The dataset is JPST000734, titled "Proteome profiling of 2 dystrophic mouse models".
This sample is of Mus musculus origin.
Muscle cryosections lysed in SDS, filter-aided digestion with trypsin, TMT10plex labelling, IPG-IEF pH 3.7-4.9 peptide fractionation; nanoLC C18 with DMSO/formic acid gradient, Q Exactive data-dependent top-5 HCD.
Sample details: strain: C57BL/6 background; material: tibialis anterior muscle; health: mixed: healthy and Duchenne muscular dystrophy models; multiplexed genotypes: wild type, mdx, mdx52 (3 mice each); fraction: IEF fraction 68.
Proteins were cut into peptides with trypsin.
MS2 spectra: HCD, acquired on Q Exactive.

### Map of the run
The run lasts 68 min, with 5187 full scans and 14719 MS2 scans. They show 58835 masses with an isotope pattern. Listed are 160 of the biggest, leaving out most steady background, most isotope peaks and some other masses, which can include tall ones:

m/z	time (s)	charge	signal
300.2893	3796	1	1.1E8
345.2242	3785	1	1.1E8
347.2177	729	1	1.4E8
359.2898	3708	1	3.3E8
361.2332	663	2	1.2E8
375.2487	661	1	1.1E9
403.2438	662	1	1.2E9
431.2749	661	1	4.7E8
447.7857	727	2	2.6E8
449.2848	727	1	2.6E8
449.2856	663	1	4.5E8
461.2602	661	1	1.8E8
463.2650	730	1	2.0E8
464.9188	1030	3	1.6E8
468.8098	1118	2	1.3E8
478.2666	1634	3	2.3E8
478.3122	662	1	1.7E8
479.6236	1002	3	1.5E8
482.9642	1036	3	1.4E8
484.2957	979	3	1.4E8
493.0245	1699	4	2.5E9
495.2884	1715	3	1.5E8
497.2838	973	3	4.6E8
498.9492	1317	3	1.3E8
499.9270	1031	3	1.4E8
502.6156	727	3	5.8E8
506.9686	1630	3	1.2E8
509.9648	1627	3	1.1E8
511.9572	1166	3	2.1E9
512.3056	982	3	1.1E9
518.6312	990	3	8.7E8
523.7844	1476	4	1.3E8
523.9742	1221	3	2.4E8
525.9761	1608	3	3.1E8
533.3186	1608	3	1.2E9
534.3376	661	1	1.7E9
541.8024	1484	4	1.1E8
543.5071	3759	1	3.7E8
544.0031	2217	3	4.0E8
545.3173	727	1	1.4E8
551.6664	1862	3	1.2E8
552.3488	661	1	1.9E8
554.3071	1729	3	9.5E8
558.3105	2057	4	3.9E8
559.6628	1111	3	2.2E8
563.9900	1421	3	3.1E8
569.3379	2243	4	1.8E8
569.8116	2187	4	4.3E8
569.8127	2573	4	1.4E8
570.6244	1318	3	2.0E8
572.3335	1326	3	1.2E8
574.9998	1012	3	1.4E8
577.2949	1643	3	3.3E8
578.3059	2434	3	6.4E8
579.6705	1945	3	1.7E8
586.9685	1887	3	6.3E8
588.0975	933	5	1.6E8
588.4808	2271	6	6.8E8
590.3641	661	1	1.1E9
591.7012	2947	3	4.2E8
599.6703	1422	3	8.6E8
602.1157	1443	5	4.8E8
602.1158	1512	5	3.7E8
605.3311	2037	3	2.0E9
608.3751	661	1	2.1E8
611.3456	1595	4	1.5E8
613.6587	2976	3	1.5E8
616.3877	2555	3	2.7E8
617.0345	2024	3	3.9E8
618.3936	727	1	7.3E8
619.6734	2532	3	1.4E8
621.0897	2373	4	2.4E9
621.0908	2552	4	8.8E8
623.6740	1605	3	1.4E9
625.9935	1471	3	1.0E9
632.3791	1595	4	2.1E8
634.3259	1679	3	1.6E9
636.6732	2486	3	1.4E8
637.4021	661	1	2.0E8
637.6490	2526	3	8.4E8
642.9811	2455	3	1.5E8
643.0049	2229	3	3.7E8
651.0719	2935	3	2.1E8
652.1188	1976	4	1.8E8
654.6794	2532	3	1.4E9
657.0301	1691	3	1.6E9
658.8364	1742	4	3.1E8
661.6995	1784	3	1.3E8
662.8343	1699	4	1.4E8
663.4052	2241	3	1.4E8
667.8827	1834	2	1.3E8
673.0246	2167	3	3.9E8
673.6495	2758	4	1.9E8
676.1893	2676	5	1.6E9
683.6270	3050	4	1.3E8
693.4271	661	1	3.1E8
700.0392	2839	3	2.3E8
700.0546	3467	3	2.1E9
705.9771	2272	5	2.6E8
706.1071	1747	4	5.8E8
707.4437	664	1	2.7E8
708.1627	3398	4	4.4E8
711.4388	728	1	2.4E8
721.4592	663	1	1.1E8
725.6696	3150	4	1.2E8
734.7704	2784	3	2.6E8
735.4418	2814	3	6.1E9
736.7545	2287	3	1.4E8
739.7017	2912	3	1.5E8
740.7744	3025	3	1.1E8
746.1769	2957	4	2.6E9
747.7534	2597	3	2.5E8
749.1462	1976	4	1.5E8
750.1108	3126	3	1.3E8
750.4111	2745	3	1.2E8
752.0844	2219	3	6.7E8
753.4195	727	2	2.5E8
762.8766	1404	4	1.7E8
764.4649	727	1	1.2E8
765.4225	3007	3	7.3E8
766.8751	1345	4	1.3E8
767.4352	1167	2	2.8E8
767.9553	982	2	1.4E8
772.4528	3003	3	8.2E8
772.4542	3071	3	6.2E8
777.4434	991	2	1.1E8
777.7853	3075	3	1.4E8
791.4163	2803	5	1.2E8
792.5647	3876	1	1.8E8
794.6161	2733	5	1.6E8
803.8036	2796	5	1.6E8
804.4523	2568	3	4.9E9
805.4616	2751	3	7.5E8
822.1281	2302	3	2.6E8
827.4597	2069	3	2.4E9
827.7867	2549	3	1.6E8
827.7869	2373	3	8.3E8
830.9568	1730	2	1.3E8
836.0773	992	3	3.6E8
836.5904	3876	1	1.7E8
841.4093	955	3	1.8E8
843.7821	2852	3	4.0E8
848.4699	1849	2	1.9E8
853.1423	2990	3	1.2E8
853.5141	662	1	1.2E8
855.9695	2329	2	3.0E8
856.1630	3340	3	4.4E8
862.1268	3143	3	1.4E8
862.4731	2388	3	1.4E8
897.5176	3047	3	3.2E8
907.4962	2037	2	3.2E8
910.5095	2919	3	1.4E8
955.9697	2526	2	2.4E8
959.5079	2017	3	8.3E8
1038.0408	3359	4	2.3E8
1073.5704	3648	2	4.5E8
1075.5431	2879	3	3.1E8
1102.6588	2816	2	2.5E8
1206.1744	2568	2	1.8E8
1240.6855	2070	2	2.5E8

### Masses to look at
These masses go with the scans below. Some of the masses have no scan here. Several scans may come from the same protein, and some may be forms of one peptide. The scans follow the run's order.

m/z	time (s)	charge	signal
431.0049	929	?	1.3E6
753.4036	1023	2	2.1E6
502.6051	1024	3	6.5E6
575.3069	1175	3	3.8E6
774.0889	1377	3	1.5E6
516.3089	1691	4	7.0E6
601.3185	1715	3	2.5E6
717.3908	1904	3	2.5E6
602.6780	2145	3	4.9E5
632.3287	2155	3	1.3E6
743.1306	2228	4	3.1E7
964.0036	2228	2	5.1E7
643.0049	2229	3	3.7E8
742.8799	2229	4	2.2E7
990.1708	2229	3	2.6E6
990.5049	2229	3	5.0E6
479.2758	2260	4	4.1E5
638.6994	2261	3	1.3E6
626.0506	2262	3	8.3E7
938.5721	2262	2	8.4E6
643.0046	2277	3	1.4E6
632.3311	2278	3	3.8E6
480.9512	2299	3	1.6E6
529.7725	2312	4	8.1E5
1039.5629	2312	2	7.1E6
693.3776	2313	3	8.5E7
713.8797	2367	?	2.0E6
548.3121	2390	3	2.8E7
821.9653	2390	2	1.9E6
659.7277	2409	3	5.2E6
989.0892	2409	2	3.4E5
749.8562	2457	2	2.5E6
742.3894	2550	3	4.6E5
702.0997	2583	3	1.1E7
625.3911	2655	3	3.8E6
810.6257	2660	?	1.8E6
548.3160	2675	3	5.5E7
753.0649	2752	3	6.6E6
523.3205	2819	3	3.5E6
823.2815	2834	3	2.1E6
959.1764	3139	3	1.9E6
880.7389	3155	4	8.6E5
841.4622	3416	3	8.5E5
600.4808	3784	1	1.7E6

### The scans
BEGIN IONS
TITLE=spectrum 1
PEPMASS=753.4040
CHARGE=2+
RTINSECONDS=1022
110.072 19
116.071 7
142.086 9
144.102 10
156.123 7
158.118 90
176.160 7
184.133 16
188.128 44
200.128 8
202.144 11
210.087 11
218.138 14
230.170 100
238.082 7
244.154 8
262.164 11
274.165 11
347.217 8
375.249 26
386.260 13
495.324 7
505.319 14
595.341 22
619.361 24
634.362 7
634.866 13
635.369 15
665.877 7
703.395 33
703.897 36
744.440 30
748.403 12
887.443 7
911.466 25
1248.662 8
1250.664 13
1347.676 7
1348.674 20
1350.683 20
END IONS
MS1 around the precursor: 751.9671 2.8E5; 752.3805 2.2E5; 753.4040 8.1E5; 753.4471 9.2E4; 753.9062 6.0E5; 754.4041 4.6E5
Likeliest peptide: (tmt)-HK(succ)YENK(tmt)E (confidence 90%)
Source protein: Cytochrome b-c1 complex subunit 9 (Uqcr10, Q8R1I1)
Fragment matches: 110.072: H immonium, 230.170: whole tag, 505.319: y2, 595.341: b2, 619.361: y3, 748.403: y4, 887.443: b4, 911.466: y5

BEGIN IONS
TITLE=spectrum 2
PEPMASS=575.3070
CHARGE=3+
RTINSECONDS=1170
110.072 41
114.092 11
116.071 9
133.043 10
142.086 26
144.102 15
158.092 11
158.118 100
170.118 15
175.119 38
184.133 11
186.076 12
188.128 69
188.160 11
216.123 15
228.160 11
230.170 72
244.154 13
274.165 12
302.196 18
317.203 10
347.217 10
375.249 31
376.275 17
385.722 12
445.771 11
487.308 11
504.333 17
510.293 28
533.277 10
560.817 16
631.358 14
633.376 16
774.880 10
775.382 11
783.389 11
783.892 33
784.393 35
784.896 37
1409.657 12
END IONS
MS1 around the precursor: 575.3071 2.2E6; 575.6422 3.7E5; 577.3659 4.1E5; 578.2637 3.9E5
Likeliest peptide: (tmt)-SSEK(tmt)EELC(cam)QR (confidence 90%)
Source protein: Intersectin-2 (Itsn2, Q9Z0R6)
Fragment matches: 133.043: C(cam) immonium, 158.092: y1-NH3, 175.119: y1, 230.170: whole tag, 317.203: b1, 445.771: b4++, 510.293: b5++, 533.277: b3, 631.358: b7++

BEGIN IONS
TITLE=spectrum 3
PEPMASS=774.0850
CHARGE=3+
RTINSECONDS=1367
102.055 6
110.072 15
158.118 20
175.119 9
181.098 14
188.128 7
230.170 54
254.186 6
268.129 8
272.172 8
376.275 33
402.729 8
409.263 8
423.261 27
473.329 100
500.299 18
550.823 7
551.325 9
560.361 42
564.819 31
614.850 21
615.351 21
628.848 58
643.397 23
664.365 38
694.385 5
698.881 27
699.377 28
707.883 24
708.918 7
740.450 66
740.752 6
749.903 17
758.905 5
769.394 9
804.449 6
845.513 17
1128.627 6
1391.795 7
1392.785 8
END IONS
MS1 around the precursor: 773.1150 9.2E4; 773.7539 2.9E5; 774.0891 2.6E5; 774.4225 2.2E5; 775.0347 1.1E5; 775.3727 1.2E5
Likeliest peptide: (tmt)-EK(tmt)EPGEQASTPM(ox)SPK(tmt) with an M+1 precursor (confidence 85%) or (tmt)-EK(tmt)EPGEQASTP(ox)MSPK(tmt) with an M+1 precursor (confidence 10%)
Source protein: Huntingtin (Htt, P42859)
Fragment matches under the best match: 102.055: E immonium, 230.170: whole tag, 272.172: y3-NH3++, 376.275: y1, 402.729: y5++, 423.261: b3++, 473.329: y2, 500.299: b5++, 560.361: y3, 564.819: b6++, 628.848: b7++, 643.397: y4-CH4SO, 664.365: b8++, 698.881: b9-H2O++, 699.377: b9-H2O++ 13C, 707.883: b9++, 740.450: y5-CH4SO, 804.449: y5, 845.513: b3, 1128.627: b6

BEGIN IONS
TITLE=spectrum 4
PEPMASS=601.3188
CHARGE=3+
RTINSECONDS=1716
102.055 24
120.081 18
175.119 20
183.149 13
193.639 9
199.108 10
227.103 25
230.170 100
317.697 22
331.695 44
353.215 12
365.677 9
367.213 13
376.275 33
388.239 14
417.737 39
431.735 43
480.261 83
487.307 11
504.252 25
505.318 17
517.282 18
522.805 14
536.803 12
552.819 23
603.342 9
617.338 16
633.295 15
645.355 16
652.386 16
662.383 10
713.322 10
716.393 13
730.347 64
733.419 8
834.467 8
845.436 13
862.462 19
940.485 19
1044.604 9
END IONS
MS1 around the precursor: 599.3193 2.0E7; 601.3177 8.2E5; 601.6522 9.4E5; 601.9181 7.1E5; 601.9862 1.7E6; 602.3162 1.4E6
Likeliest peptide: (tmt)-RFEAEPLPENTNR (confidence 99%)
Source protein: Phosphatidylinositol 4-kinase type 2-alpha (Pi4k2a, Q2TBE6)
Fragment matches: 102.055: E immonium, 120.081: F immonium, 175.119: y1, 193.639: b1++, 199.108: internal EP-CO, 227.103: internal EP, 230.170: whole tag, 331.695: b3++, 365.677: y6++, 367.213: b4++, 431.735: b5++, 480.261: b6++, 504.252: y4, 536.803: b7++, 633.295: y5, 645.355: b3-NH3, 662.383: b3, 713.322: y6-NH3, 716.393: b4-NH3, 730.347: y6, 733.419: b4, 834.467: a5, 845.436: b5-NH3, 862.462: b5, 940.485: y8

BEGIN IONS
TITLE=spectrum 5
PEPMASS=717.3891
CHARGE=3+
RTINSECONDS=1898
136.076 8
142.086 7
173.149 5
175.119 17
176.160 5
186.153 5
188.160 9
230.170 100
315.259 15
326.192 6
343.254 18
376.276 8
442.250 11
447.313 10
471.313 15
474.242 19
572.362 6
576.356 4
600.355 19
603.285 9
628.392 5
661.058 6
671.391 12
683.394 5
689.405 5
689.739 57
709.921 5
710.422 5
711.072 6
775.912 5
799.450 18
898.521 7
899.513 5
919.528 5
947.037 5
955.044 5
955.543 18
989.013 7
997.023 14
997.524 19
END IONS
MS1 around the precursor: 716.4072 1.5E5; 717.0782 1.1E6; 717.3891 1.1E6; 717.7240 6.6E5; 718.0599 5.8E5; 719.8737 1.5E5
Likeliest peptide: (tmt)-LQEAQVYK(tmt)EEGNQR (confidence 99%)
Source protein: Tetratricopeptide repeat protein 9C (Ttc9c, Q810A3)
Fragment matches: 136.076: Y immonium, 175.119: y1, 230.170: whole tag, 315.259: a1, 343.254: b1, 471.313: b2, 474.242: y4, 572.362: a3, 600.355: b3, 603.285: y5, 671.391: b4, 709.921: b8++, 710.422: b8++ 13C, 775.912: y11++, 799.450: b5, 898.521: b6

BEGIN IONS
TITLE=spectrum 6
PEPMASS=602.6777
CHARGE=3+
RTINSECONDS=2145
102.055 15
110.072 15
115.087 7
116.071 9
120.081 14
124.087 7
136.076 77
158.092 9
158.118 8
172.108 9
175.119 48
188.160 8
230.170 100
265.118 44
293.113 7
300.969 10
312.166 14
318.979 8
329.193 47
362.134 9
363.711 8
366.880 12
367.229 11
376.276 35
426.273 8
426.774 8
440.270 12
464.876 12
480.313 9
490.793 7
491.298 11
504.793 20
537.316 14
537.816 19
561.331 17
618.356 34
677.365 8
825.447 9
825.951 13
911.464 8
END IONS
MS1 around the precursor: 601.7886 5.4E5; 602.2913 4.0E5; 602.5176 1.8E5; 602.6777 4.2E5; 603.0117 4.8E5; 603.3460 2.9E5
Likeliest peptide: (tmt)-K(tmt)YEELNIEPGR (confidence 99%)
Source protein: UV-stimulated scaffold protein A (Uvssa, Q9D479)
Fragment matches: 102.055: E immonium, 136.076: Y immonium, 158.092: y1-NH3, 175.119: y1, 230.170: whole tag, 312.166: y3-NH3, 329.193: y3, 440.270: b3++, 504.793: b4++, 561.331: b5++, 618.356: b6++

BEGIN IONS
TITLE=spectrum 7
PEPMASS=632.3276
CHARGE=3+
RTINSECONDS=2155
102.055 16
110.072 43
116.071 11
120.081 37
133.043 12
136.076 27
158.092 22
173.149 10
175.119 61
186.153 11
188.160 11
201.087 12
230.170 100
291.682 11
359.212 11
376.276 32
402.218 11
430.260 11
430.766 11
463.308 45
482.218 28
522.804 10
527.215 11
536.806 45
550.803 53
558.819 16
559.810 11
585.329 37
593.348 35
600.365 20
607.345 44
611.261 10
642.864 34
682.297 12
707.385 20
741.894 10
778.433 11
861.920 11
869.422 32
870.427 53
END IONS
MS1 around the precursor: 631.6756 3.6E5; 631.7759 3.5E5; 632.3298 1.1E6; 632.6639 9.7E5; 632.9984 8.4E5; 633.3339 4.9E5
Likeliest peptide: unknown

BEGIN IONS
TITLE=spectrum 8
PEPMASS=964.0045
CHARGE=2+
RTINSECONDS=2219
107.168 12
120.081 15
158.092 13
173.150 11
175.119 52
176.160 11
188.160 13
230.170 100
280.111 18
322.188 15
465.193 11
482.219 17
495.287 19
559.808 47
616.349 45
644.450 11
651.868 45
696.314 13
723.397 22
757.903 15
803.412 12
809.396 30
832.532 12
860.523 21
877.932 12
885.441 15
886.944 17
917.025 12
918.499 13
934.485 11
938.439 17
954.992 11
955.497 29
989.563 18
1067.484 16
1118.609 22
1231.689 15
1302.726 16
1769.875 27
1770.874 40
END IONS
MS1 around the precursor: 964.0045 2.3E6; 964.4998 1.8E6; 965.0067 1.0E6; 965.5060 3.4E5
Likeliest peptide: (tmt)-GK(tmt)SEEELAE(me)C(cam)FR (confidence 90%)
Source protein: Troponin C, skeletal muscle (Tnnc2, P20801)
Fragment matches: 120.081: F immonium, 158.092: y1-NH3, 175.119: y1, 230.170: whole tag, 322.188: y2, 465.193: y3-NH3, 482.219: y3, 559.808: b6++, 616.349: b7++, 644.450: b2, 651.868: b8++, 696.314: y5, 723.397: b9++, 803.412: b10++, 809.396: y6, 832.532: a4, 860.523: b4, 938.439: y7, 954.992: prec-H2O++, 955.497: prec-NH3++, 989.563: b5, 1067.484: y8, 1118.609: b6, 1231.689: b7, 1302.726: b8

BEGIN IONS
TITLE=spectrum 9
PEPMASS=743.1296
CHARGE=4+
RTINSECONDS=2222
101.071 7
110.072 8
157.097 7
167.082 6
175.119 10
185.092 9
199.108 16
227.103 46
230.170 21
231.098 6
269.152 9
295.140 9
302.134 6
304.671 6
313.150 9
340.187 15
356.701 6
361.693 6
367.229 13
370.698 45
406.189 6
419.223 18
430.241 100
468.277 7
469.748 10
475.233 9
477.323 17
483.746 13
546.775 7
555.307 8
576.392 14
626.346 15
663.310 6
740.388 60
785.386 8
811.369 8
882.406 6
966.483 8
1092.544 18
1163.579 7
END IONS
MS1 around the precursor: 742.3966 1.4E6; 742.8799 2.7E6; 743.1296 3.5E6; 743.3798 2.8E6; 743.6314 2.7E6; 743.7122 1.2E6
Likeliest peptide: (tmt)-HTSANPELPSQTEAIAPLAHEDPSAR with an M+1 precursor (confidence 98%)
Source protein: DDB1- and CUL4-associated factor 6 (Dcaf6, Q9DC22)
Fragment matches: 101.071: Q immonium, 110.072: H immonium, 157.097: internal PS-CO, 167.082: internal PS-H2O, 175.119: y1, 185.092: internal PS, 199.108: internal PE-CO, 227.103: internal PE, 230.170: whole tag, 231.098: internal TE, 269.152: b3-H2O++, 295.140: internal PSQ-H2O, 302.134: internal TEA, 304.671: b4-H2O++, 313.150: internal PSQ, 340.187: internal PEL, 361.693: b5-H2O++, 367.229: b1, 370.698: b5++, 406.189: y7++, 419.223: b6++, 430.241: y4, 468.277: b2, 475.233: b7-NH3++, 483.746: b7++, 546.775: y10++, 555.307: b3, 626.346: b4, 663.310: internal PLAHED, 740.388: b5, 811.369: y7, 882.406: y8, 966.483: b7, 1092.544: y10, 1163.579: y11

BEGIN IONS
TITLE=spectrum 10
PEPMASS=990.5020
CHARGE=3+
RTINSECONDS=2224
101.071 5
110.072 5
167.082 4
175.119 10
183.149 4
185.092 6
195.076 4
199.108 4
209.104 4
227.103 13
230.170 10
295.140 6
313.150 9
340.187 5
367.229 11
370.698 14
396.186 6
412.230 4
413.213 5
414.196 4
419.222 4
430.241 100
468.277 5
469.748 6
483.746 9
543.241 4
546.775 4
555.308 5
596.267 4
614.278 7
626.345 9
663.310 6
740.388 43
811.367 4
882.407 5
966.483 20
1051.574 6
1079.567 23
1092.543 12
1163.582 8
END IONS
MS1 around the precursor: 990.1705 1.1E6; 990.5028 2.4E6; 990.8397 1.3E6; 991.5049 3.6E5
Likeliest peptide: (tmt)-HTSANPELPSQTEAIAPLAHEDPSAR with an M+1 precursor (confidence 90%) or (tmt)-HTSANPELPSQ(deam)TEAIAPLAHEDPSAR (confidence 10%)
Source protein: DDB1- and CUL4-associated factor 6 (Dcaf6, Q9DC22)
Fragment matches under the best match: 101.071: Q immonium, 110.072: H immonium, 167.082: internal PS-H2O, 175.119: y1, 185.092: internal PS, 199.108: internal PE-CO, 209.104: internal AH, 227.103: internal PE, 230.170: whole tag, 295.140: internal PSQ-H2O, 313.150: internal PSQ, 340.187: internal PEL, 367.229: b1, 370.698: b5++, 412.230: y4-H2O, 413.213: y4-NH3, 414.196: internal PSQT, 419.222: b6++, 430.241: y4, 468.277: b2, 483.746: b7++, 543.241: internal PSQTE, 546.775: y10++, 555.308: b3, 614.278: internal PSQTEA, 626.345: b4, 663.310: internal PLAHED, 740.388: b5, 811.367: y7, 882.407: y8, 966.483: b7, 1051.574: a8, 1079.567: b8, 1092.543: y10, 1163.582: y11

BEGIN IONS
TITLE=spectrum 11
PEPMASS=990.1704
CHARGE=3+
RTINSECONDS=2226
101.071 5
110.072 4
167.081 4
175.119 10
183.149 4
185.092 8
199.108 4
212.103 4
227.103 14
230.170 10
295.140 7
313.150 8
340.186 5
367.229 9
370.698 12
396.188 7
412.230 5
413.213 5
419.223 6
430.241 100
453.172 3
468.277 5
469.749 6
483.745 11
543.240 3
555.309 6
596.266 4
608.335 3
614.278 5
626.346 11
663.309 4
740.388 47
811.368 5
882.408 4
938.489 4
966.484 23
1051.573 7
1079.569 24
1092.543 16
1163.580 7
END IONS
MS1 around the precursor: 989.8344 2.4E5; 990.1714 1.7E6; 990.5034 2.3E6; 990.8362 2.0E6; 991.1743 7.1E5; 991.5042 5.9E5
Likeliest peptide: (tmt)-HTSANPELPSQTEAIAPLAHEDPSAR (confidence 99%)
Source protein: DDB1- and CUL4-associated factor 6 (Dcaf6, Q9DC22)
Fragment matches: 101.071: Q immonium, 110.072: H immonium, 167.081: internal PS-H2O, 175.119: y1, 185.092: internal PS, 199.108: internal PE-CO, 212.103: internal NP, 227.103: internal PE, 230.170: whole tag, 295.140: internal PSQ-H2O, 313.150: internal PSQ, 340.186: internal PEL, 367.229: b1, 370.698: b5++, 412.230: y4-H2O, 413.213: y4-NH3, 419.223: b6++, 430.241: y4, 453.172: internal AHED, 468.277: b2, 483.745: b7++, 543.240: internal PSQTE, 555.309: b3, 608.335: b4-H2O, 614.278: internal PSQTEA, 626.346: b4, 663.309: internal PLAHED, 740.388: b5, 811.368: y7, 882.408: y8, 938.489: a7, 966.484: b7, 1051.573: a8, 1079.569: b8, 1092.543: y10, 1163.580: y11

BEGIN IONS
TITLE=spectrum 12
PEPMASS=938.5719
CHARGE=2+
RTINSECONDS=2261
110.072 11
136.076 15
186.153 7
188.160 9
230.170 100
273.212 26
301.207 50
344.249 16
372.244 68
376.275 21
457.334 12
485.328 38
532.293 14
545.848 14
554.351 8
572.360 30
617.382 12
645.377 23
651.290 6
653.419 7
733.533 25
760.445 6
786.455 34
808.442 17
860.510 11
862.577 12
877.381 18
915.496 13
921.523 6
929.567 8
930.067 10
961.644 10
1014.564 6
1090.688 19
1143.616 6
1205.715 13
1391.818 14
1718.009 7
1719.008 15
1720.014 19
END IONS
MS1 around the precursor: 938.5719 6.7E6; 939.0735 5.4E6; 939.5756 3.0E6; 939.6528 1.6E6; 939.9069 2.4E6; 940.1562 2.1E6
Likeliest peptide: (tmt)-AALSVDEVEK(tmt)K(tmt) (confidence 99%)
Source protein: Eukaryotic translation initiation factor 4 gamma 1 (Eif4g1, Q6NZJ6)
Fragment matches: 230.170: whole tag, 273.212: a1, 301.207: b1, 344.249: a2, 372.244: b2, 376.275: y1, 457.334: a3, 485.328: b3, 545.848: y5++, 554.351: b4-H2O, 572.360: b4, 653.419: b5-H2O, 733.533: y2, 786.455: b6, 862.577: y3, 915.496: b7, 929.567: prec-H2O++, 930.067: prec-H2O++ 13C, 961.644: y4, 1014.564: b8, 1090.688: y5, 1143.616: b9, 1205.715: y6, 1391.818: y8
Probable co-eluting peptide: (tmt)-TGSGLYLGQC(cam)ELC(cam)EC(cam)NGHSDLC(cam)HPETGAC(cam)SR (4+), giving 532.293: b4, 645.377: b5, 651.290: y6, 808.442: b6, 877.381: y8, 921.523: b7

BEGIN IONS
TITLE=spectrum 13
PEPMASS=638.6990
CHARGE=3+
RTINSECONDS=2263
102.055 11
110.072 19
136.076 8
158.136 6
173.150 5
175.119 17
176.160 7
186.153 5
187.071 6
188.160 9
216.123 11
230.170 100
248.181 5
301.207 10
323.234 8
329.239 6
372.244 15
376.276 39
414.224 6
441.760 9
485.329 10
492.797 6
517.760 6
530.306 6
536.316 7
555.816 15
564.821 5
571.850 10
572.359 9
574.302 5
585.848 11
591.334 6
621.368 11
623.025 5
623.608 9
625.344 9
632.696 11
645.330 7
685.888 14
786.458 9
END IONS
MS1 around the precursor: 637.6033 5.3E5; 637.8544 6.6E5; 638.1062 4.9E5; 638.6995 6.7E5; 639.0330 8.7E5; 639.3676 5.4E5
Compared with scan 12, this peptide measures about 37.95 Da heavier. Recurring here: scan 12's b1, b2, b3, b4, b6 and y1. Moved by the same mass, divided by the ion's charge: scan 12's y5++ to 564.821.
Likeliest peptide: (tmt)-AALSVDEVEK(tmt)K(tmt) with a calcium ion in place of two protons (+37.947 Da); the site is not settled (confidence 90%)
Source protein: Eukaryotic translation initiation factor 4 gamma 1 (Eif4g1, Q6NZJ6)
Fragment matches: 102.055: E immonium, 230.170: whole tag, 301.207: b1, 372.244: b2, 376.276: y1, 441.760: y3-H2O++, 485.329: b3, 555.816: y5-H2O++, 564.821: y5++, 572.359: b4, 632.696: prec-H2O+++, 786.458: b6

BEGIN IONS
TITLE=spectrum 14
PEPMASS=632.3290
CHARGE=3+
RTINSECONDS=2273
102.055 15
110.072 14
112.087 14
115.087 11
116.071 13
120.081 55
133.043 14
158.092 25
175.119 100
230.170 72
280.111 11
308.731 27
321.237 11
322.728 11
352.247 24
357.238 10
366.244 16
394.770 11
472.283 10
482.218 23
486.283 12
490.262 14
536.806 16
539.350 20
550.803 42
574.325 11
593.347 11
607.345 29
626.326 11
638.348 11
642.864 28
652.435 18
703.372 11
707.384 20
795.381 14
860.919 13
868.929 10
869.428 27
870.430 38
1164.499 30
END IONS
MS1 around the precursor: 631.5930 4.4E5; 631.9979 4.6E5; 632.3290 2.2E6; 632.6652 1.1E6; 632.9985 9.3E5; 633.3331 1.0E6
Likeliest peptide: (tmt)-GK(tmt)SE(-h2o)EELAEC(cam)FR (confidence 35%) or (tmt)-GK(tmt)SEE(-h2o)ELAEC(cam)FR (confidence 35%) or (tmt)-GK(tmt)S(-h2o)EEELAEC(cam)FR (confidence 20%)
Source protein: Troponin C, skeletal muscle (Tnnc2, P20801)
Fragment matches under the best match: 102.055: E immonium, 112.087: R-NH3 immonium, 120.081: F immonium, 133.043: C(cam) immonium, 158.092: y1-NH3, 175.119: y1, 230.170: whole tag, 322.728: b2++, 357.238: b3-H2O++, 366.244: b3++, 482.218: y3, 486.283: b5++, 550.803: b6++, 607.345: b7++, 626.326: prec-H2O+++, 642.864: b8++, 707.384: b9++, 795.381: y6, 1164.499: y9

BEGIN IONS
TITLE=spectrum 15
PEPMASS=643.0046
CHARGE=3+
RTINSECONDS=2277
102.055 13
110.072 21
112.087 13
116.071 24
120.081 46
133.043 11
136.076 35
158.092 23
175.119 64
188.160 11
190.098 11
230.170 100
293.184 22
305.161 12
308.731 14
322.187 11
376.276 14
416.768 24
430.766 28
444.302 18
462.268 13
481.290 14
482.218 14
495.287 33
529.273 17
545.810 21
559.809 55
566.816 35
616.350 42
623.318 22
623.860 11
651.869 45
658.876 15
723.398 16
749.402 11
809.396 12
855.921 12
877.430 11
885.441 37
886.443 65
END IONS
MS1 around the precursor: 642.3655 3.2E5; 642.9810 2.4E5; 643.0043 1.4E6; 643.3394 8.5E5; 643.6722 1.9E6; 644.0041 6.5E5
Same neutral mass as scan 8, at another charge. The peaks in common include scan 8's b6++, b7++, b8++, b9++, y1, y2, y3 and y6.
Likeliest peptide: (tmt)-GK(tmt)SEEELAE(me)C(cam)FR (confidence 85%)
Source protein: Troponin C, skeletal muscle (Tnnc2, P20801)
Fragment matches: 102.055: E immonium, 112.087: R-NH3 immonium, 120.081: F immonium, 133.043: C(cam) immonium, 158.092: y1-NH3, 175.119: y1, 230.170: whole tag, 305.161: y2-NH3, 322.187: y2, 430.766: b4++, 482.218: y3, 495.287: b5++, 559.809: b6++, 616.350: b7++, 651.869: b8++, 723.398: b9++, 809.396: y6

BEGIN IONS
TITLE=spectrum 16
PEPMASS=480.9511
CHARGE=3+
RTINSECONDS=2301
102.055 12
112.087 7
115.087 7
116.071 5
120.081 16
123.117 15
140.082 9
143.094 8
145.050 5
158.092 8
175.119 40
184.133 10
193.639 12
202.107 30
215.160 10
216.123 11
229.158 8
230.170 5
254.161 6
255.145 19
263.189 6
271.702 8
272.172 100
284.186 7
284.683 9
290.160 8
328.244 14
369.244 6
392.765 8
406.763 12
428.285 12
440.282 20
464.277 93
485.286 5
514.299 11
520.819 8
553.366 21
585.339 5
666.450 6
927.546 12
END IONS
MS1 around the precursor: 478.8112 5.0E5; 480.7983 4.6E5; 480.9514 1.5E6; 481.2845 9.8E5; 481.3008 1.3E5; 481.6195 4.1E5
Likeliest peptide: (tmt)-RAIIEDLEPR (confidence 99%)
Source protein: Protein Hook homolog 3 (Hook3, Q8BUK6)
Fragment matches: 102.055: E immonium, 112.087: R-NH3 immonium, 158.092: y1-NH3, 175.119: y1, 193.639: b1++, 229.158: b2++, 230.170: whole tag, 254.161: y2-H2O, 255.145: y2-NH3, 272.172: y2, 406.763: b5++, 440.282: b2-NH3, 464.277: b6++, 514.299: y4, 520.819: b7++, 553.366: b3-NH3, 585.339: b8++, 666.450: b4-NH3, 927.546: b6

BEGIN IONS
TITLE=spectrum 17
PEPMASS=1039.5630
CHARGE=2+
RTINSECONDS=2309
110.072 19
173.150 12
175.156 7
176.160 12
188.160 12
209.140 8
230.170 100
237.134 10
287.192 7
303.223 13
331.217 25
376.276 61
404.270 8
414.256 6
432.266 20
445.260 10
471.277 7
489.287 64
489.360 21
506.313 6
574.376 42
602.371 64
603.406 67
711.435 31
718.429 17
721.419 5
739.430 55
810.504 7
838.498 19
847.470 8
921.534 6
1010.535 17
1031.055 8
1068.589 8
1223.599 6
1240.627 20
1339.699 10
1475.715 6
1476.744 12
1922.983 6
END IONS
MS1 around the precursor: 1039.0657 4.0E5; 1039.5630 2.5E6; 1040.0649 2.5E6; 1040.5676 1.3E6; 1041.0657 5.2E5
Likeliest peptide: (tmt)-TTGLHVTEYEDNLK(tmt) (confidence 99%)
Source protein: Electron transfer flavoprotein-ubiquinone oxidoreductase, mitochondrial (Etfdh, Q921G7)
Fragment matches: 110.072: H immonium, 209.140: internal HV-CO, 230.170: whole tag, 237.134: internal HV, 303.223: a1, 331.217: b1, 376.276: y1, 404.270: a2, 414.256: b2-H2O, 432.266: b2, 471.277: b3-H2O, 489.287: b3, 489.360: y2, 574.376: a4, 602.371: b4, 603.406: y3, 711.435: a5, 718.429: y4, 721.419: b5-H2O, 739.430: b5, 810.504: a6, 838.498: b6, 847.470: y5, 921.534: b7-H2O, 1010.535: y6, 1031.055: prec-NH3++, 1068.589: b8, 1223.599: y8-NH3, 1240.627: y8, 1339.699: y9, 1475.715: b11, 1476.744: y10

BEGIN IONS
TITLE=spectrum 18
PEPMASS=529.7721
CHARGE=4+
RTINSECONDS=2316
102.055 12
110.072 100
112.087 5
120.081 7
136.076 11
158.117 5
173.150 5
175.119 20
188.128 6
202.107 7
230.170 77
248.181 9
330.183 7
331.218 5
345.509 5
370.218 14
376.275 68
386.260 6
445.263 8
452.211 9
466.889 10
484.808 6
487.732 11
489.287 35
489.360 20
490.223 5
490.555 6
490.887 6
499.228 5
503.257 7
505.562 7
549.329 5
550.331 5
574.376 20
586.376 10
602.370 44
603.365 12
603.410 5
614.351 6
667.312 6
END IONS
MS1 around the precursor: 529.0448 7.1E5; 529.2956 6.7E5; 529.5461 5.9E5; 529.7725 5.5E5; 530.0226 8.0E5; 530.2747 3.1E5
Relative to scan 17, this peptide measures about 37.95 Da heavier. Recurring here: that scan's b1, b3, b4, y1 and y2.
Likeliest peptide: (tmt)-TTGLHVTEYEDNLK(tmt) with a calcium ion in place of two protons (+37.947 Da); the site is not settled (confidence 90%)
Source protein: Electron transfer flavoprotein-ubiquinone oxidoreductase, mitochondrial (Etfdh, Q921G7)
Fragment matches: 102.055: E immonium, 110.072: H immonium, 136.076: Y immonium, 230.170: whole tag, 331.218: b1, 370.218: b5++, 376.275: y1, 489.287: b3, 489.360: y2, 574.376: a4, 586.376: y3-NH3, 602.370: b4

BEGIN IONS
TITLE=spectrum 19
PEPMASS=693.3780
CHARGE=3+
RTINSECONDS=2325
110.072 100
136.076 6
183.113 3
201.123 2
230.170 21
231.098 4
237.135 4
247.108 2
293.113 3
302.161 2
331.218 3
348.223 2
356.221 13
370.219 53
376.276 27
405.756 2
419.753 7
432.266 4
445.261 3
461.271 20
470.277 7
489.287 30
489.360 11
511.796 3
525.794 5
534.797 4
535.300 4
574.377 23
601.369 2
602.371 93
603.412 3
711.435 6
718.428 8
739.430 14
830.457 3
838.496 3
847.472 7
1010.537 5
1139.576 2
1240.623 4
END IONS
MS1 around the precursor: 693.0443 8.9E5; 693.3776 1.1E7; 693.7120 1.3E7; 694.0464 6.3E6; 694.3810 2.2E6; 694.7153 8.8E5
Same neutral mass as scan 17, at another charge and at about the same time. Recurring here: scan 17's b5, b6, y1, y2, y4, y5, y6 and y8.
Likeliest peptide: (tmt)-TTGLHVTEYEDNLK(tmt) (confidence 99%)
Source protein: Electron transfer flavoprotein-ubiquinone oxidoreductase, mitochondrial (Etfdh, Q921G7)
Fragment matches: 110.072: H immonium, 136.076: Y immonium, 183.113: internal VT-H2O, 201.123: internal VT, 230.170: whole tag, 231.098: internal TE, 237.135: internal HV, 293.113: internal EY, 331.218: b1, 370.219: b5++, 376.276: y1, 419.753: b6++, 432.266: b2, 461.271: b7-H2O++, 470.277: b7++, 489.287: b3, 489.360: y2, 525.794: b8-H2O++, 534.797: b8++, 535.300: b8++ 13C, 574.377: a4, 602.371: b4, 711.435: a5, 718.428: y4, 739.430: b5, 838.496: b6, 847.472: y5, 1010.537: y6, 1139.576: y7, 1240.623: y8

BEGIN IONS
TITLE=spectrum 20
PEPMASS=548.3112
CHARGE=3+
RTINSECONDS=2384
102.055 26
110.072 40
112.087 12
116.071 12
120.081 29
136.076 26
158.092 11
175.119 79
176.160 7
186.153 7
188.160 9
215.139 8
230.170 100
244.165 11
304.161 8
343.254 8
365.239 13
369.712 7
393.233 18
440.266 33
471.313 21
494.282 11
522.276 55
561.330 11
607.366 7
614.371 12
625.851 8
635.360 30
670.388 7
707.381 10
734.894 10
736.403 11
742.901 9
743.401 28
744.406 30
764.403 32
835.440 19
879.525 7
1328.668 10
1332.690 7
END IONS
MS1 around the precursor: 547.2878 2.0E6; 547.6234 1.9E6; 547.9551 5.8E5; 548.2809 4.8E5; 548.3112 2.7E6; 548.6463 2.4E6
Likeliest peptide: (tmt)-YELEAFK(tmt)ER (confidence 99%)
Source protein: Hsp90 co-chaperone Cdc37 (Cdc37, Q61081)
Fragment matches: 102.055: E immonium, 112.087: R-NH3 immonium, 120.081: F immonium, 136.076: Y immonium, 158.092: y1-NH3, 175.119: y1, 230.170: whole tag, 304.161: y2, 365.239: a1, 393.233: b1, 440.266: y5++, 494.282: a2, 522.276: b2, 561.330: y7++, 607.366: a3, 625.851: y8++, 635.360: b3, 670.388: b7++, 736.403: a4, 764.403: b4, 835.440: b5, 879.525: y5

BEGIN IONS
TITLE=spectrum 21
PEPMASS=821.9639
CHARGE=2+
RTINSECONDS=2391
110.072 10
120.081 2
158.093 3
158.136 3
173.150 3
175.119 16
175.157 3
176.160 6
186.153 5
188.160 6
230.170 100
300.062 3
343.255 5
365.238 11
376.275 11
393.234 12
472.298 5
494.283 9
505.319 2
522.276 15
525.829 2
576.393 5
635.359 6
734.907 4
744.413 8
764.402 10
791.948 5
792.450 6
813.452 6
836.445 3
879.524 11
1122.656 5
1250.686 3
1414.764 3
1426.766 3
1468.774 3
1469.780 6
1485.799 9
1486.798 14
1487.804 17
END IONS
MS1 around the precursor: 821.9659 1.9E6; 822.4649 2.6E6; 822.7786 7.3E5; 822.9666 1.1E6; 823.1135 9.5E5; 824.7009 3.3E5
The same neutral mass as scan 20, at another charge and at about the same time. Shared peaks include scan 20's b1, b2, b3, b4, y1 and y5.
Likeliest peptide: (tmt)-YELEAFK(tmt)ER (confidence 99%)
Source protein: Hsp90 co-chaperone Cdc37 (Cdc37, Q61081)
Fragment matches: 120.081: F immonium, 158.093: y1-NH3, 175.119: y1, 230.170: whole tag, 365.238: a1, 393.234: b1, 494.283: a2, 522.276: b2, 635.359: b3, 734.907: b8++, 764.402: b4, 813.452: prec-NH3++, 879.524: y5, 1250.686: y8

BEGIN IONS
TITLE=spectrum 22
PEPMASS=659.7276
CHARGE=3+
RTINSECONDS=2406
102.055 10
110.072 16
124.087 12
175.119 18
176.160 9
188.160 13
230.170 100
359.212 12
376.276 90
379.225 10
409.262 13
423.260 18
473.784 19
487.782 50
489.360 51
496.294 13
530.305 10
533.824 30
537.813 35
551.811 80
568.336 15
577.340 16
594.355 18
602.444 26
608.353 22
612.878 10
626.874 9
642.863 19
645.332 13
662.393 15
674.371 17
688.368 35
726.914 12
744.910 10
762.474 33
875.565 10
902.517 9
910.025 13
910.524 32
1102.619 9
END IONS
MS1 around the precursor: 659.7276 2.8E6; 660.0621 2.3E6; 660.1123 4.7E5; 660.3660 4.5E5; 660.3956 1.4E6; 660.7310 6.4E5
Likeliest peptide: (tmt)-EK(tmt)EEQIC(cam)LLK(tmt) (confidence 99%)
Source protein: Golgin subfamily A member 4 (Golga4, Q91VW5)
Fragment matches: 102.055: E immonium, 230.170: whole tag, 359.212: b1, 376.276: y1, 423.260: b3++, 487.782: b4++, 489.360: y2, 551.811: b5++, 602.444: y3, 608.353: b6++, 688.368: b7++, 744.910: b8++, 762.474: y4, 875.565: y5, 1102.619: b5

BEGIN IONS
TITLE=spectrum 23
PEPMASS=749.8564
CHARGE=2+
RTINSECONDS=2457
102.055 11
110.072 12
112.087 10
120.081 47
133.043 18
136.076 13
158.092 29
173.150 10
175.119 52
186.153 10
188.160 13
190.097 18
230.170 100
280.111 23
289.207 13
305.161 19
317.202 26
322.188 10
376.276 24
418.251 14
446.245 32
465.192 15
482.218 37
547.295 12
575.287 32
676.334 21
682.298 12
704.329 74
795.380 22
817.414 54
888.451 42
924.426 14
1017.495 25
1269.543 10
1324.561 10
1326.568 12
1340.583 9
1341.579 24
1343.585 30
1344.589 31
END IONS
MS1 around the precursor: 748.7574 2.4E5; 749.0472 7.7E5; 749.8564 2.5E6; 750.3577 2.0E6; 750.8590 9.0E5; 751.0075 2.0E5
Compared with scan 15, the neutral mass is about 428.29 Da lighter. Recurring here: scan 15's y1, y2 and y3.
Likeliest peptide: (tmt)-SEEELAEC(cam)FR (confidence 99%)
Source protein: Troponin C, skeletal muscle (Tnnc2, P20801)
Fragment matches: 102.055: E immonium, 112.087: R-NH3 immonium, 120.081: F immonium, 133.043: C(cam) immonium, 158.092: y1-NH3, 175.119: y1, 230.170: whole tag, 289.207: a1, 305.161: y2-NH3, 317.202: b1, 322.188: y2, 418.251: a2, 446.245: b2, 465.192: y3-NH3, 482.218: y3, 547.295: a3, 575.287: b3, 676.334: a4, 682.298: y5, 704.329: b4, 795.380: y6, 817.414: b5, 888.451: b6, 924.426: y7, 1017.495: b7

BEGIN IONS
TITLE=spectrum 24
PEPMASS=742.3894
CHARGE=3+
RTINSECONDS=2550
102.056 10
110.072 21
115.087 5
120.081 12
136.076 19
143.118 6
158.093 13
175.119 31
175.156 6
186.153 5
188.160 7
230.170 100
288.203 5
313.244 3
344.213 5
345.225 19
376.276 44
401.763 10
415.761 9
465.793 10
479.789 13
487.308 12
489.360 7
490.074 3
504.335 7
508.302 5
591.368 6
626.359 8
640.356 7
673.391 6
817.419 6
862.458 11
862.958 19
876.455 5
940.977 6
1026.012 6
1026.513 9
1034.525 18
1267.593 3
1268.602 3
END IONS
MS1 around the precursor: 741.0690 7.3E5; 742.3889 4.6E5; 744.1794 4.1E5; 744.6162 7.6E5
Likeliest peptide: (tmt)-NK(tmt)EQGTYED(-h2o)FVEGLR (confidence 85%)
Source protein: Myosin light chain 4 (Myl4, P09541)
Fragment matches: 102.056: E immonium, 120.081: F immonium, 136.076: Y immonium, 158.093: y1-NH3, 175.119: y1, 230.170: whole tag, 288.203: y2, 344.213: b1, 345.225: y3, 415.761: b3++, 479.789: b4++, 508.302: b5++, 640.356: b7++, 817.419: y7, 876.455: b11++, 940.977: b12++, 1267.593: y11, 1268.602: y11 13C

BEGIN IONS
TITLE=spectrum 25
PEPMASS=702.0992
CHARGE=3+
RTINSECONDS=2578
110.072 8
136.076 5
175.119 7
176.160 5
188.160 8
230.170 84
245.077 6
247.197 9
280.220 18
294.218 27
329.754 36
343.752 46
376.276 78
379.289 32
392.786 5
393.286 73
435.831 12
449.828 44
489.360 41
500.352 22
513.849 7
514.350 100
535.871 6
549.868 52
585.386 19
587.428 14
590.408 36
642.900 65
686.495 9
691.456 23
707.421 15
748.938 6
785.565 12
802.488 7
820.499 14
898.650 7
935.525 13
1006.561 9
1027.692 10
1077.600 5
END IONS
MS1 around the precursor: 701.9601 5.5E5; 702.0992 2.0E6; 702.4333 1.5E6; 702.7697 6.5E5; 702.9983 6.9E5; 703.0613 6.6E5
Likeliest peptide: (tmt)-K(tmt)VVLEAADETTLK(tmt) (confidence 99%)
Source protein: Putative peptidyl-tRNA hydrolase PTRHD1 (Ptrhd1, D3Z4S3)
Fragment matches: 230.170: whole tag, 245.077: internal DE, 294.218: b1++, 343.752: b2++, 376.276: y1, 393.286: b3++, 449.828: b4++, 489.360: y2, 514.350: b5++, 549.868: b6++, 585.386: b7++, 587.428: b1, 590.408: y3, 642.900: b8++, 686.495: b2, 691.456: y4, 707.421: b9++, 748.938: b10-H2O++, 785.565: b3, 802.488: y5-H2O, 820.499: y5, 898.650: b4, 935.525: y6, 1006.561: y7, 1027.692: b5, 1077.600: y8

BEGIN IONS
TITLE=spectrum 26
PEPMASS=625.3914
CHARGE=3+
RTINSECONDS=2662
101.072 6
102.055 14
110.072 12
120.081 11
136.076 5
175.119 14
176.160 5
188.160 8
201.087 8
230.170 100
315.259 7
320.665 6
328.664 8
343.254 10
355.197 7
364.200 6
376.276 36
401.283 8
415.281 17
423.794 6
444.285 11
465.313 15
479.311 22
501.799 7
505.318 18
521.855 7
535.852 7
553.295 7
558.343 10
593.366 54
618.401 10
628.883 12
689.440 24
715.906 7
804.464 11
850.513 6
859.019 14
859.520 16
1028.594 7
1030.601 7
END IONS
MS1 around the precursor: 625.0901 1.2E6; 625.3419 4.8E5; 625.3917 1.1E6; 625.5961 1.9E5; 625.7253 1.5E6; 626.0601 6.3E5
Likeliest peptide: (tmt)-LK(tmt)EQLDALEK(tmt) (confidence 99%)
Source protein: Intersectin-2 (Itsn2, Q9Z0R6)
Fragment matches: 101.072: Q immonium, 102.055: E immonium, 230.170: whole tag, 315.259: a1, 343.254: b1, 376.276: y1, 415.281: b3++, 479.311: b4++, 505.318: y2, 535.852: b5++, 593.366: b6++, 618.401: y3, 628.883: b7++, 689.440: y4, 804.464: y5

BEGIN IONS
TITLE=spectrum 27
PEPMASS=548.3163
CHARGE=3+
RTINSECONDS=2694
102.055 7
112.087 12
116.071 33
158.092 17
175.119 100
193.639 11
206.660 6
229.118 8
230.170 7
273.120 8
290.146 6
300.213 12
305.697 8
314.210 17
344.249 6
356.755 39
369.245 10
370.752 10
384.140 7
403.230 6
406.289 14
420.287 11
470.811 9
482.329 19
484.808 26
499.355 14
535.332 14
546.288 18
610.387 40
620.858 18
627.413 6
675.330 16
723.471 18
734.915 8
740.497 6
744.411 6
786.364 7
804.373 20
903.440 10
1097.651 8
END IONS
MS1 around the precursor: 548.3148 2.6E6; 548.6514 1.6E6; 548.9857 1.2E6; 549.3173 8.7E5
Likeliest peptide: (tmt)-RIQLLEEELDR (confidence 99%)
Source protein: Tropomyosin alpha-4 chain (Tpm4, Q6IRU2)
Fragment matches: 102.055: E immonium, 112.087: R-NH3 immonium, 158.092: y1-NH3, 175.119: y1, 193.639: b1++, 229.118: internal LD, 230.170: whole tag, 273.120: y2-NH3, 290.146: y2, 305.697: b3-NH3++, 314.210: b3++, 370.752: b4++, 403.230: y3, 482.329: b2-NH3, 499.355: b2, 610.387: b3-NH3, 620.858: b8++, 627.413: b3, 723.471: b4-NH3, 734.915: b10++, 740.497: b4, 903.440: y7

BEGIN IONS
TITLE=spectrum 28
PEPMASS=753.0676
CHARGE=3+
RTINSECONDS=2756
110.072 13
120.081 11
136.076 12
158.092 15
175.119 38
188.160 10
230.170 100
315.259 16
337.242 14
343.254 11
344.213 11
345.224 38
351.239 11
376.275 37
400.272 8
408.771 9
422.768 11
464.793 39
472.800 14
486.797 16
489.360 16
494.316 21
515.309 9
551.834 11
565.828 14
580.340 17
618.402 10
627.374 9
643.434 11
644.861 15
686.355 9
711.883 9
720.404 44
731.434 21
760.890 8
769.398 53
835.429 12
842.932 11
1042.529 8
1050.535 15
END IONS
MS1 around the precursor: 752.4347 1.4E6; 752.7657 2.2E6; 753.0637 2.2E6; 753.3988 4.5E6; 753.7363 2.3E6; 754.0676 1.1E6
Against scan 24, the neutral mass is about 32.03 Da heavier. Recurring here: scan 24's b1, y1 and y3.
Likeliest peptide: (tmt)-NK(tmt)E(me)QGTYEDFVEGLR (confidence 90%)
Source protein: Myosin light chain 4 (Myl4, P09541)
Fragment matches: 120.081: F immonium, 136.076: Y immonium, 158.092: y1-NH3, 175.119: y1, 230.170: whole tag, 344.213: b1, 345.224: y3, 351.239: b2++, 422.768: b3++, 486.797: b4++, 515.309: b5++, 565.828: b6++, 711.883: b8++, 720.404: y6, 760.890: b9-NH3++, 769.398: b9++, 835.429: y7, 842.932: b10++

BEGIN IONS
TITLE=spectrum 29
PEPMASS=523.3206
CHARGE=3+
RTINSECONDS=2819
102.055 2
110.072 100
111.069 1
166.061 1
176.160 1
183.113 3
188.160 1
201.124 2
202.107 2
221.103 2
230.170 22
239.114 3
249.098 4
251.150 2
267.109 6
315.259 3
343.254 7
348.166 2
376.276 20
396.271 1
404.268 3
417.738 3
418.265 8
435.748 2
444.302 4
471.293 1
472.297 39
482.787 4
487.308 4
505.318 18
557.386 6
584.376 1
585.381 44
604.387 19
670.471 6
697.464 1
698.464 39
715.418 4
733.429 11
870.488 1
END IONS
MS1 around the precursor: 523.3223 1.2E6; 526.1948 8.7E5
Likeliest peptide: (tmt)-LELLHEVEK(tmt) (confidence 99%)
Source protein: Kinesin-like protein KIF1B (Kif1b, Q60575)
Fragment matches: 102.055: E immonium, 110.072: H immonium, 230.170: whole tag, 239.114: internal HE-CO, 249.098: internal HE-H2O, 251.150: internal LH, 267.109: internal HE, 315.259: a1, 343.254: b1, 376.276: y1, 418.265: b5++, 435.748: y5++, 444.302: a2, 472.297: b2, 482.787: b6++, 487.308: y2-H2O, 505.318: y2, 557.386: a3, 585.381: b3, 604.387: y3, 670.471: a4, 698.464: b4, 715.418: y4-H2O, 733.429: y4, 870.488: y5

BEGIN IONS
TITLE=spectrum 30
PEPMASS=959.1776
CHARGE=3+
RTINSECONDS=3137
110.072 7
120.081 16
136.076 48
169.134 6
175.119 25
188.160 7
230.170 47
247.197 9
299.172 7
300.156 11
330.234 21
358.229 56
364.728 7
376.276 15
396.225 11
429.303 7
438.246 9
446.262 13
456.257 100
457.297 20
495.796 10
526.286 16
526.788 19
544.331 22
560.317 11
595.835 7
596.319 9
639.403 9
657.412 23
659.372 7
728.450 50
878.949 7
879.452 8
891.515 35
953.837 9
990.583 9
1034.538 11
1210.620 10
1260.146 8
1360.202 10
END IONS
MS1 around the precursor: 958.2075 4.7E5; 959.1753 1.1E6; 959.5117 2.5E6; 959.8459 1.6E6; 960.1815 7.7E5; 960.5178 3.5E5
Likeliest peptide: (tmt)-QVSLAYVEAAGYLTEPVNREPPSR (confidence 90%)
Source protein: Glycerol-3-phosphate dehydrogenase, mitochondrial (Gpd2, Q64521)
Fragment matches: 136.076: Y immonium, 175.119: y1, 230.170: whole tag, 300.156: internal VEA, 330.234: a1, 358.229: b1, 429.303: a2, 438.246: y4-H2O, 456.257: y4, 457.297: b2, 526.286: y9++, 526.788: y9++ 13C, 544.331: b3, 596.319: internal PVNRE, 639.403: b4-H2O, 657.412: b4, 728.450: b5, 878.949: y16++, 879.452: y16++ 13C, 891.515: b6, 990.583: b7, 1034.538: y9-NH3

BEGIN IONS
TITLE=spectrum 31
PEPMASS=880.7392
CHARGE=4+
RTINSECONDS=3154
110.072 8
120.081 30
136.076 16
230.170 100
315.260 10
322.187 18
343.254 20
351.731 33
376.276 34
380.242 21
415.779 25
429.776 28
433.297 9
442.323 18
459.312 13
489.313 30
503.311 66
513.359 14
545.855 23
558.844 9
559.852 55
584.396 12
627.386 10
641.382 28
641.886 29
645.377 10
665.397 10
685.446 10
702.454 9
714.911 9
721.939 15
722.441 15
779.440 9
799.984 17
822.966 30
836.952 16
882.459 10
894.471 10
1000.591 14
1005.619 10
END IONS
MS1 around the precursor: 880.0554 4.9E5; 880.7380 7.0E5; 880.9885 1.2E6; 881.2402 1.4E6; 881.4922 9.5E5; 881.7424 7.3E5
Likeliest peptide: (tmt)-K(tmt)DGVFLYFEDNAGVIVNNK(tmt)GEM(ox)K(tmt) (confidence 90%)
Source protein: Large ribosomal subunit protein uL14 (Rpl23, P62830)
Fragment matches: 120.081: F immonium, 136.076: Y immonium, 230.170: whole tag, 351.731: b2++, 376.276: y1, 380.242: b3++, 429.776: b4++, 459.312: y2-CH4SO, 503.311: b5++, 559.852: b6++, 641.382: b7++, 641.886: b7++ 13C, 645.377: y4-CH4SO, 702.454: b2, 714.911: b8++, 779.440: b9++, 836.952: b10++, 1005.619: b5

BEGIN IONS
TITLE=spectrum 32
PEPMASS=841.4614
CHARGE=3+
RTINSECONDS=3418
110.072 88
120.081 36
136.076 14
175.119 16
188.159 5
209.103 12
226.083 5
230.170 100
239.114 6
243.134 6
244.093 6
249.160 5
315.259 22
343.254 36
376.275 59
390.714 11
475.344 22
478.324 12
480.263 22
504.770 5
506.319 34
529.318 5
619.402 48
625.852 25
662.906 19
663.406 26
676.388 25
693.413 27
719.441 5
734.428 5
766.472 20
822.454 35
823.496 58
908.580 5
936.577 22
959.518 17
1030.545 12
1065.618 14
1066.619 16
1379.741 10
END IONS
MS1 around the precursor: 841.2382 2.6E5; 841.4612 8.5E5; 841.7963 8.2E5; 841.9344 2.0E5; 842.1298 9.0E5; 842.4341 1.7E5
Likeliest peptide: (tmt)-LYLFGLENAELAHEW(diox)VK(tmt) (confidence 90%)
Source protein: Arf-GAP with Rho-GAP domain, ANK repeat and PH domain-containing protein 1 (Arap1, Q4LDD4)
Fragment matches: 110.072: H immonium, 120.081: F immonium, 136.076: Y immonium, 209.103: internal AH, 226.083: internal EN-H2O, 230.170: whole tag, 243.134: internal LE, 244.093: internal EN, 315.259: a1, 343.254: b1, 376.275: y1, 475.344: y2, 478.324: a2, 480.263: y5++, 506.319: b2, 619.402: b3, 676.388: y3-NH3, 693.413: y3, 766.472: b4, 822.454: y4, 823.496: b5, 908.580: a6, 936.577: b6, 959.518: y5, 1030.545: y6, 1065.618: b7, 1066.619: b7 13C, 1379.741: b10

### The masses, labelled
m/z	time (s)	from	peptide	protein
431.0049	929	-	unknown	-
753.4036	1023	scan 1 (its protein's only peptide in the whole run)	(tmt)-HK(succ)YENK(tmt)E	Uqcr10 (rests on one peptide)
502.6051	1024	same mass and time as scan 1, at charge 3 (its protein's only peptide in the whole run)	(tmt)-HK(succ)YENK(tmt)E	Uqcr10 (rests on one peptide)
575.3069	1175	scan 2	(tmt)-SSEK(tmt)EELC(cam)QR	Itsn2
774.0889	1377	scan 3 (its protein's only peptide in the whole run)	(tmt)-EK(tmt)EPGEQASTPM(ox)SPK(tmt) with an M+1 precursor (site uncertain)	Htt (rests on one peptide)
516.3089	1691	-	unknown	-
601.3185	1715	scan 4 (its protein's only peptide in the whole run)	(tmt)-RFEAEPLPENTNR	Pi4k2a (rests on one peptide)
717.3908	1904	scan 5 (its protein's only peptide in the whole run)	(tmt)-LQEAQVYK(tmt)EEGNQR	Ttc9c (rests on one peptide)
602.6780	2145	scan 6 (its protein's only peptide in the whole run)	(tmt)-K(tmt)YEELNIEPGR	Uvssa (rests on one peptide)
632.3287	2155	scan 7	unknown	-
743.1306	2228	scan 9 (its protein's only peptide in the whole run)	(tmt)-HTSANPELPSQTEAIAPLAHEDPSAR with an M+1 precursor	Dcaf6 (rests on one peptide)
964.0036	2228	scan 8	(tmt)-GK(tmt)SEEELAE(me)C(cam)FR	Tnnc2
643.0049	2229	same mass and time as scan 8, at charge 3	(tmt)-GK(tmt)SEEELAE(me)C(cam)FR	Tnnc2
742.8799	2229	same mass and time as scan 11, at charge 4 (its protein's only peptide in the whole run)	(tmt)-HTSANPELPSQTEAIAPLAHEDPSAR	Dcaf6 (rests on one peptide)
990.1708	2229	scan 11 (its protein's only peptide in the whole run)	(tmt)-HTSANPELPSQTEAIAPLAHEDPSAR	Dcaf6 (rests on one peptide)
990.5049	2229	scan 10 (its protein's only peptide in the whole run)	(tmt)-HTSANPELPSQTEAIAPLAHEDPSAR with an M+1 precursor	Dcaf6 (rests on one peptide)
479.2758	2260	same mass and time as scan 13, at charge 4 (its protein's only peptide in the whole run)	(tmt)-AALSVDEVEK(tmt)K(tmt), carrying a calcium ion in place of two protons (+37.947 Da) at an undetermined site	Eif4g1 (rests on one peptide)
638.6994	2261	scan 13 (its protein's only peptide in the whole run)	(tmt)-AALSVDEVEK(tmt)K(tmt) plus a calcium ion in place of two protons (+37.947 Da), site not determined	Eif4g1 (rests on one peptide)
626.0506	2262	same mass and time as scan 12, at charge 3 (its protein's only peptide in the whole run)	(tmt)-AALSVDEVEK(tmt)K(tmt)	Eif4g1 (rests on one peptide)
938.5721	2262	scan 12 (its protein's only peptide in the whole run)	(tmt)-AALSVDEVEK(tmt)K(tmt)	Eif4g1 (rests on one peptide)
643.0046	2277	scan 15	(tmt)-GK(tmt)SEEELAE(me)C(cam)FR	Tnnc2
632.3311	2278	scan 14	(tmt)-GK(tmt)SE(-h2o)EELAEC(cam)FR (site uncertain)	Tnnc2
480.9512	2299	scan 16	(tmt)-RAIIEDLEPR	Hook3
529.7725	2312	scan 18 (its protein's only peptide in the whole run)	(tmt)-TTGLHVTEYEDNLK(tmt) and a calcium ion in place of two protons (+37.947 Da), position not fixed by the fragments	Etfdh (rests on one peptide)
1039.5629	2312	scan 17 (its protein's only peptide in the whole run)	(tmt)-TTGLHVTEYEDNLK(tmt)	Etfdh (rests on one peptide)
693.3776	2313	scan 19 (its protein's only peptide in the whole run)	(tmt)-TTGLHVTEYEDNLK(tmt)	Etfdh (rests on one peptide)
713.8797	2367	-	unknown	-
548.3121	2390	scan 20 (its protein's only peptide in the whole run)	(tmt)-YELEAFK(tmt)ER	Cdc37 (rests on one peptide)
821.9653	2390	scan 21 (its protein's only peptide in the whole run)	(tmt)-YELEAFK(tmt)ER	Cdc37 (rests on one peptide)
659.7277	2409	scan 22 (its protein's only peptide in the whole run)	(tmt)-EK(tmt)EEQIC(cam)LLK(tmt)	Golga4 (rests on one peptide)
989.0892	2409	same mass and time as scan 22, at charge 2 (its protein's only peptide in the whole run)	(tmt)-EK(tmt)EEQIC(cam)LLK(tmt)	Golga4 (rests on one peptide)
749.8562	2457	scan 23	(tmt)-SEEELAEC(cam)FR	Tnnc2
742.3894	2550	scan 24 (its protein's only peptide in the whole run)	(tmt)-NK(tmt)EQGTYED(-h2o)FVEGLR	Myl4 (rests on one peptide)
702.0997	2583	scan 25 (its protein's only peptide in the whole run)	(tmt)-K(tmt)VVLEAADETTLK(tmt)	Ptrhd1 (rests on one peptide)
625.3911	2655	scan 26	(tmt)-LK(tmt)EQLDALEK(tmt)	Itsn2
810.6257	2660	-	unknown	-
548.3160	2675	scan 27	(tmt)-RIQLLEEELDR	Tpm4
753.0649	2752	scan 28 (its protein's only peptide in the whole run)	(tmt)-NK(tmt)E(me)QGTYEDFVEGLR	Myl4 (rests on one peptide)
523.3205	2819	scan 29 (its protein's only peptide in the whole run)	(tmt)-LELLHEVEK(tmt)	Kif1b (rests on one peptide)
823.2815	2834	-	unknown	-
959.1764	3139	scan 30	(tmt)-QVSLAYVEAAGYLTEPVNREPPSR	Gpd2
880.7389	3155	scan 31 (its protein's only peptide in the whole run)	(tmt)-K(tmt)DGVFLYFEDNAGVIVNNK(tmt)GEM(ox)K(tmt)	Rpl23 (rests on one peptide)
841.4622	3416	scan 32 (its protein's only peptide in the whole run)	(tmt)-LYLFGLENAELAHEW(diox)VK(tmt)	Arap1 (rests on one peptide)
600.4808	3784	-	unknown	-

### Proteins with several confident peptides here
- Scans 2 and 26: 2 peptides of Intersectin-2 (Itsn2, Q9Z0R6). These scans cover residues 586-605 of its 1659 residues.
- Scans 8, 14, 15 and 23: 2 peptides of Troponin C, skeletal muscle (Tnnc2, P20801). These scans cover residues 90-101 of its 160 residues.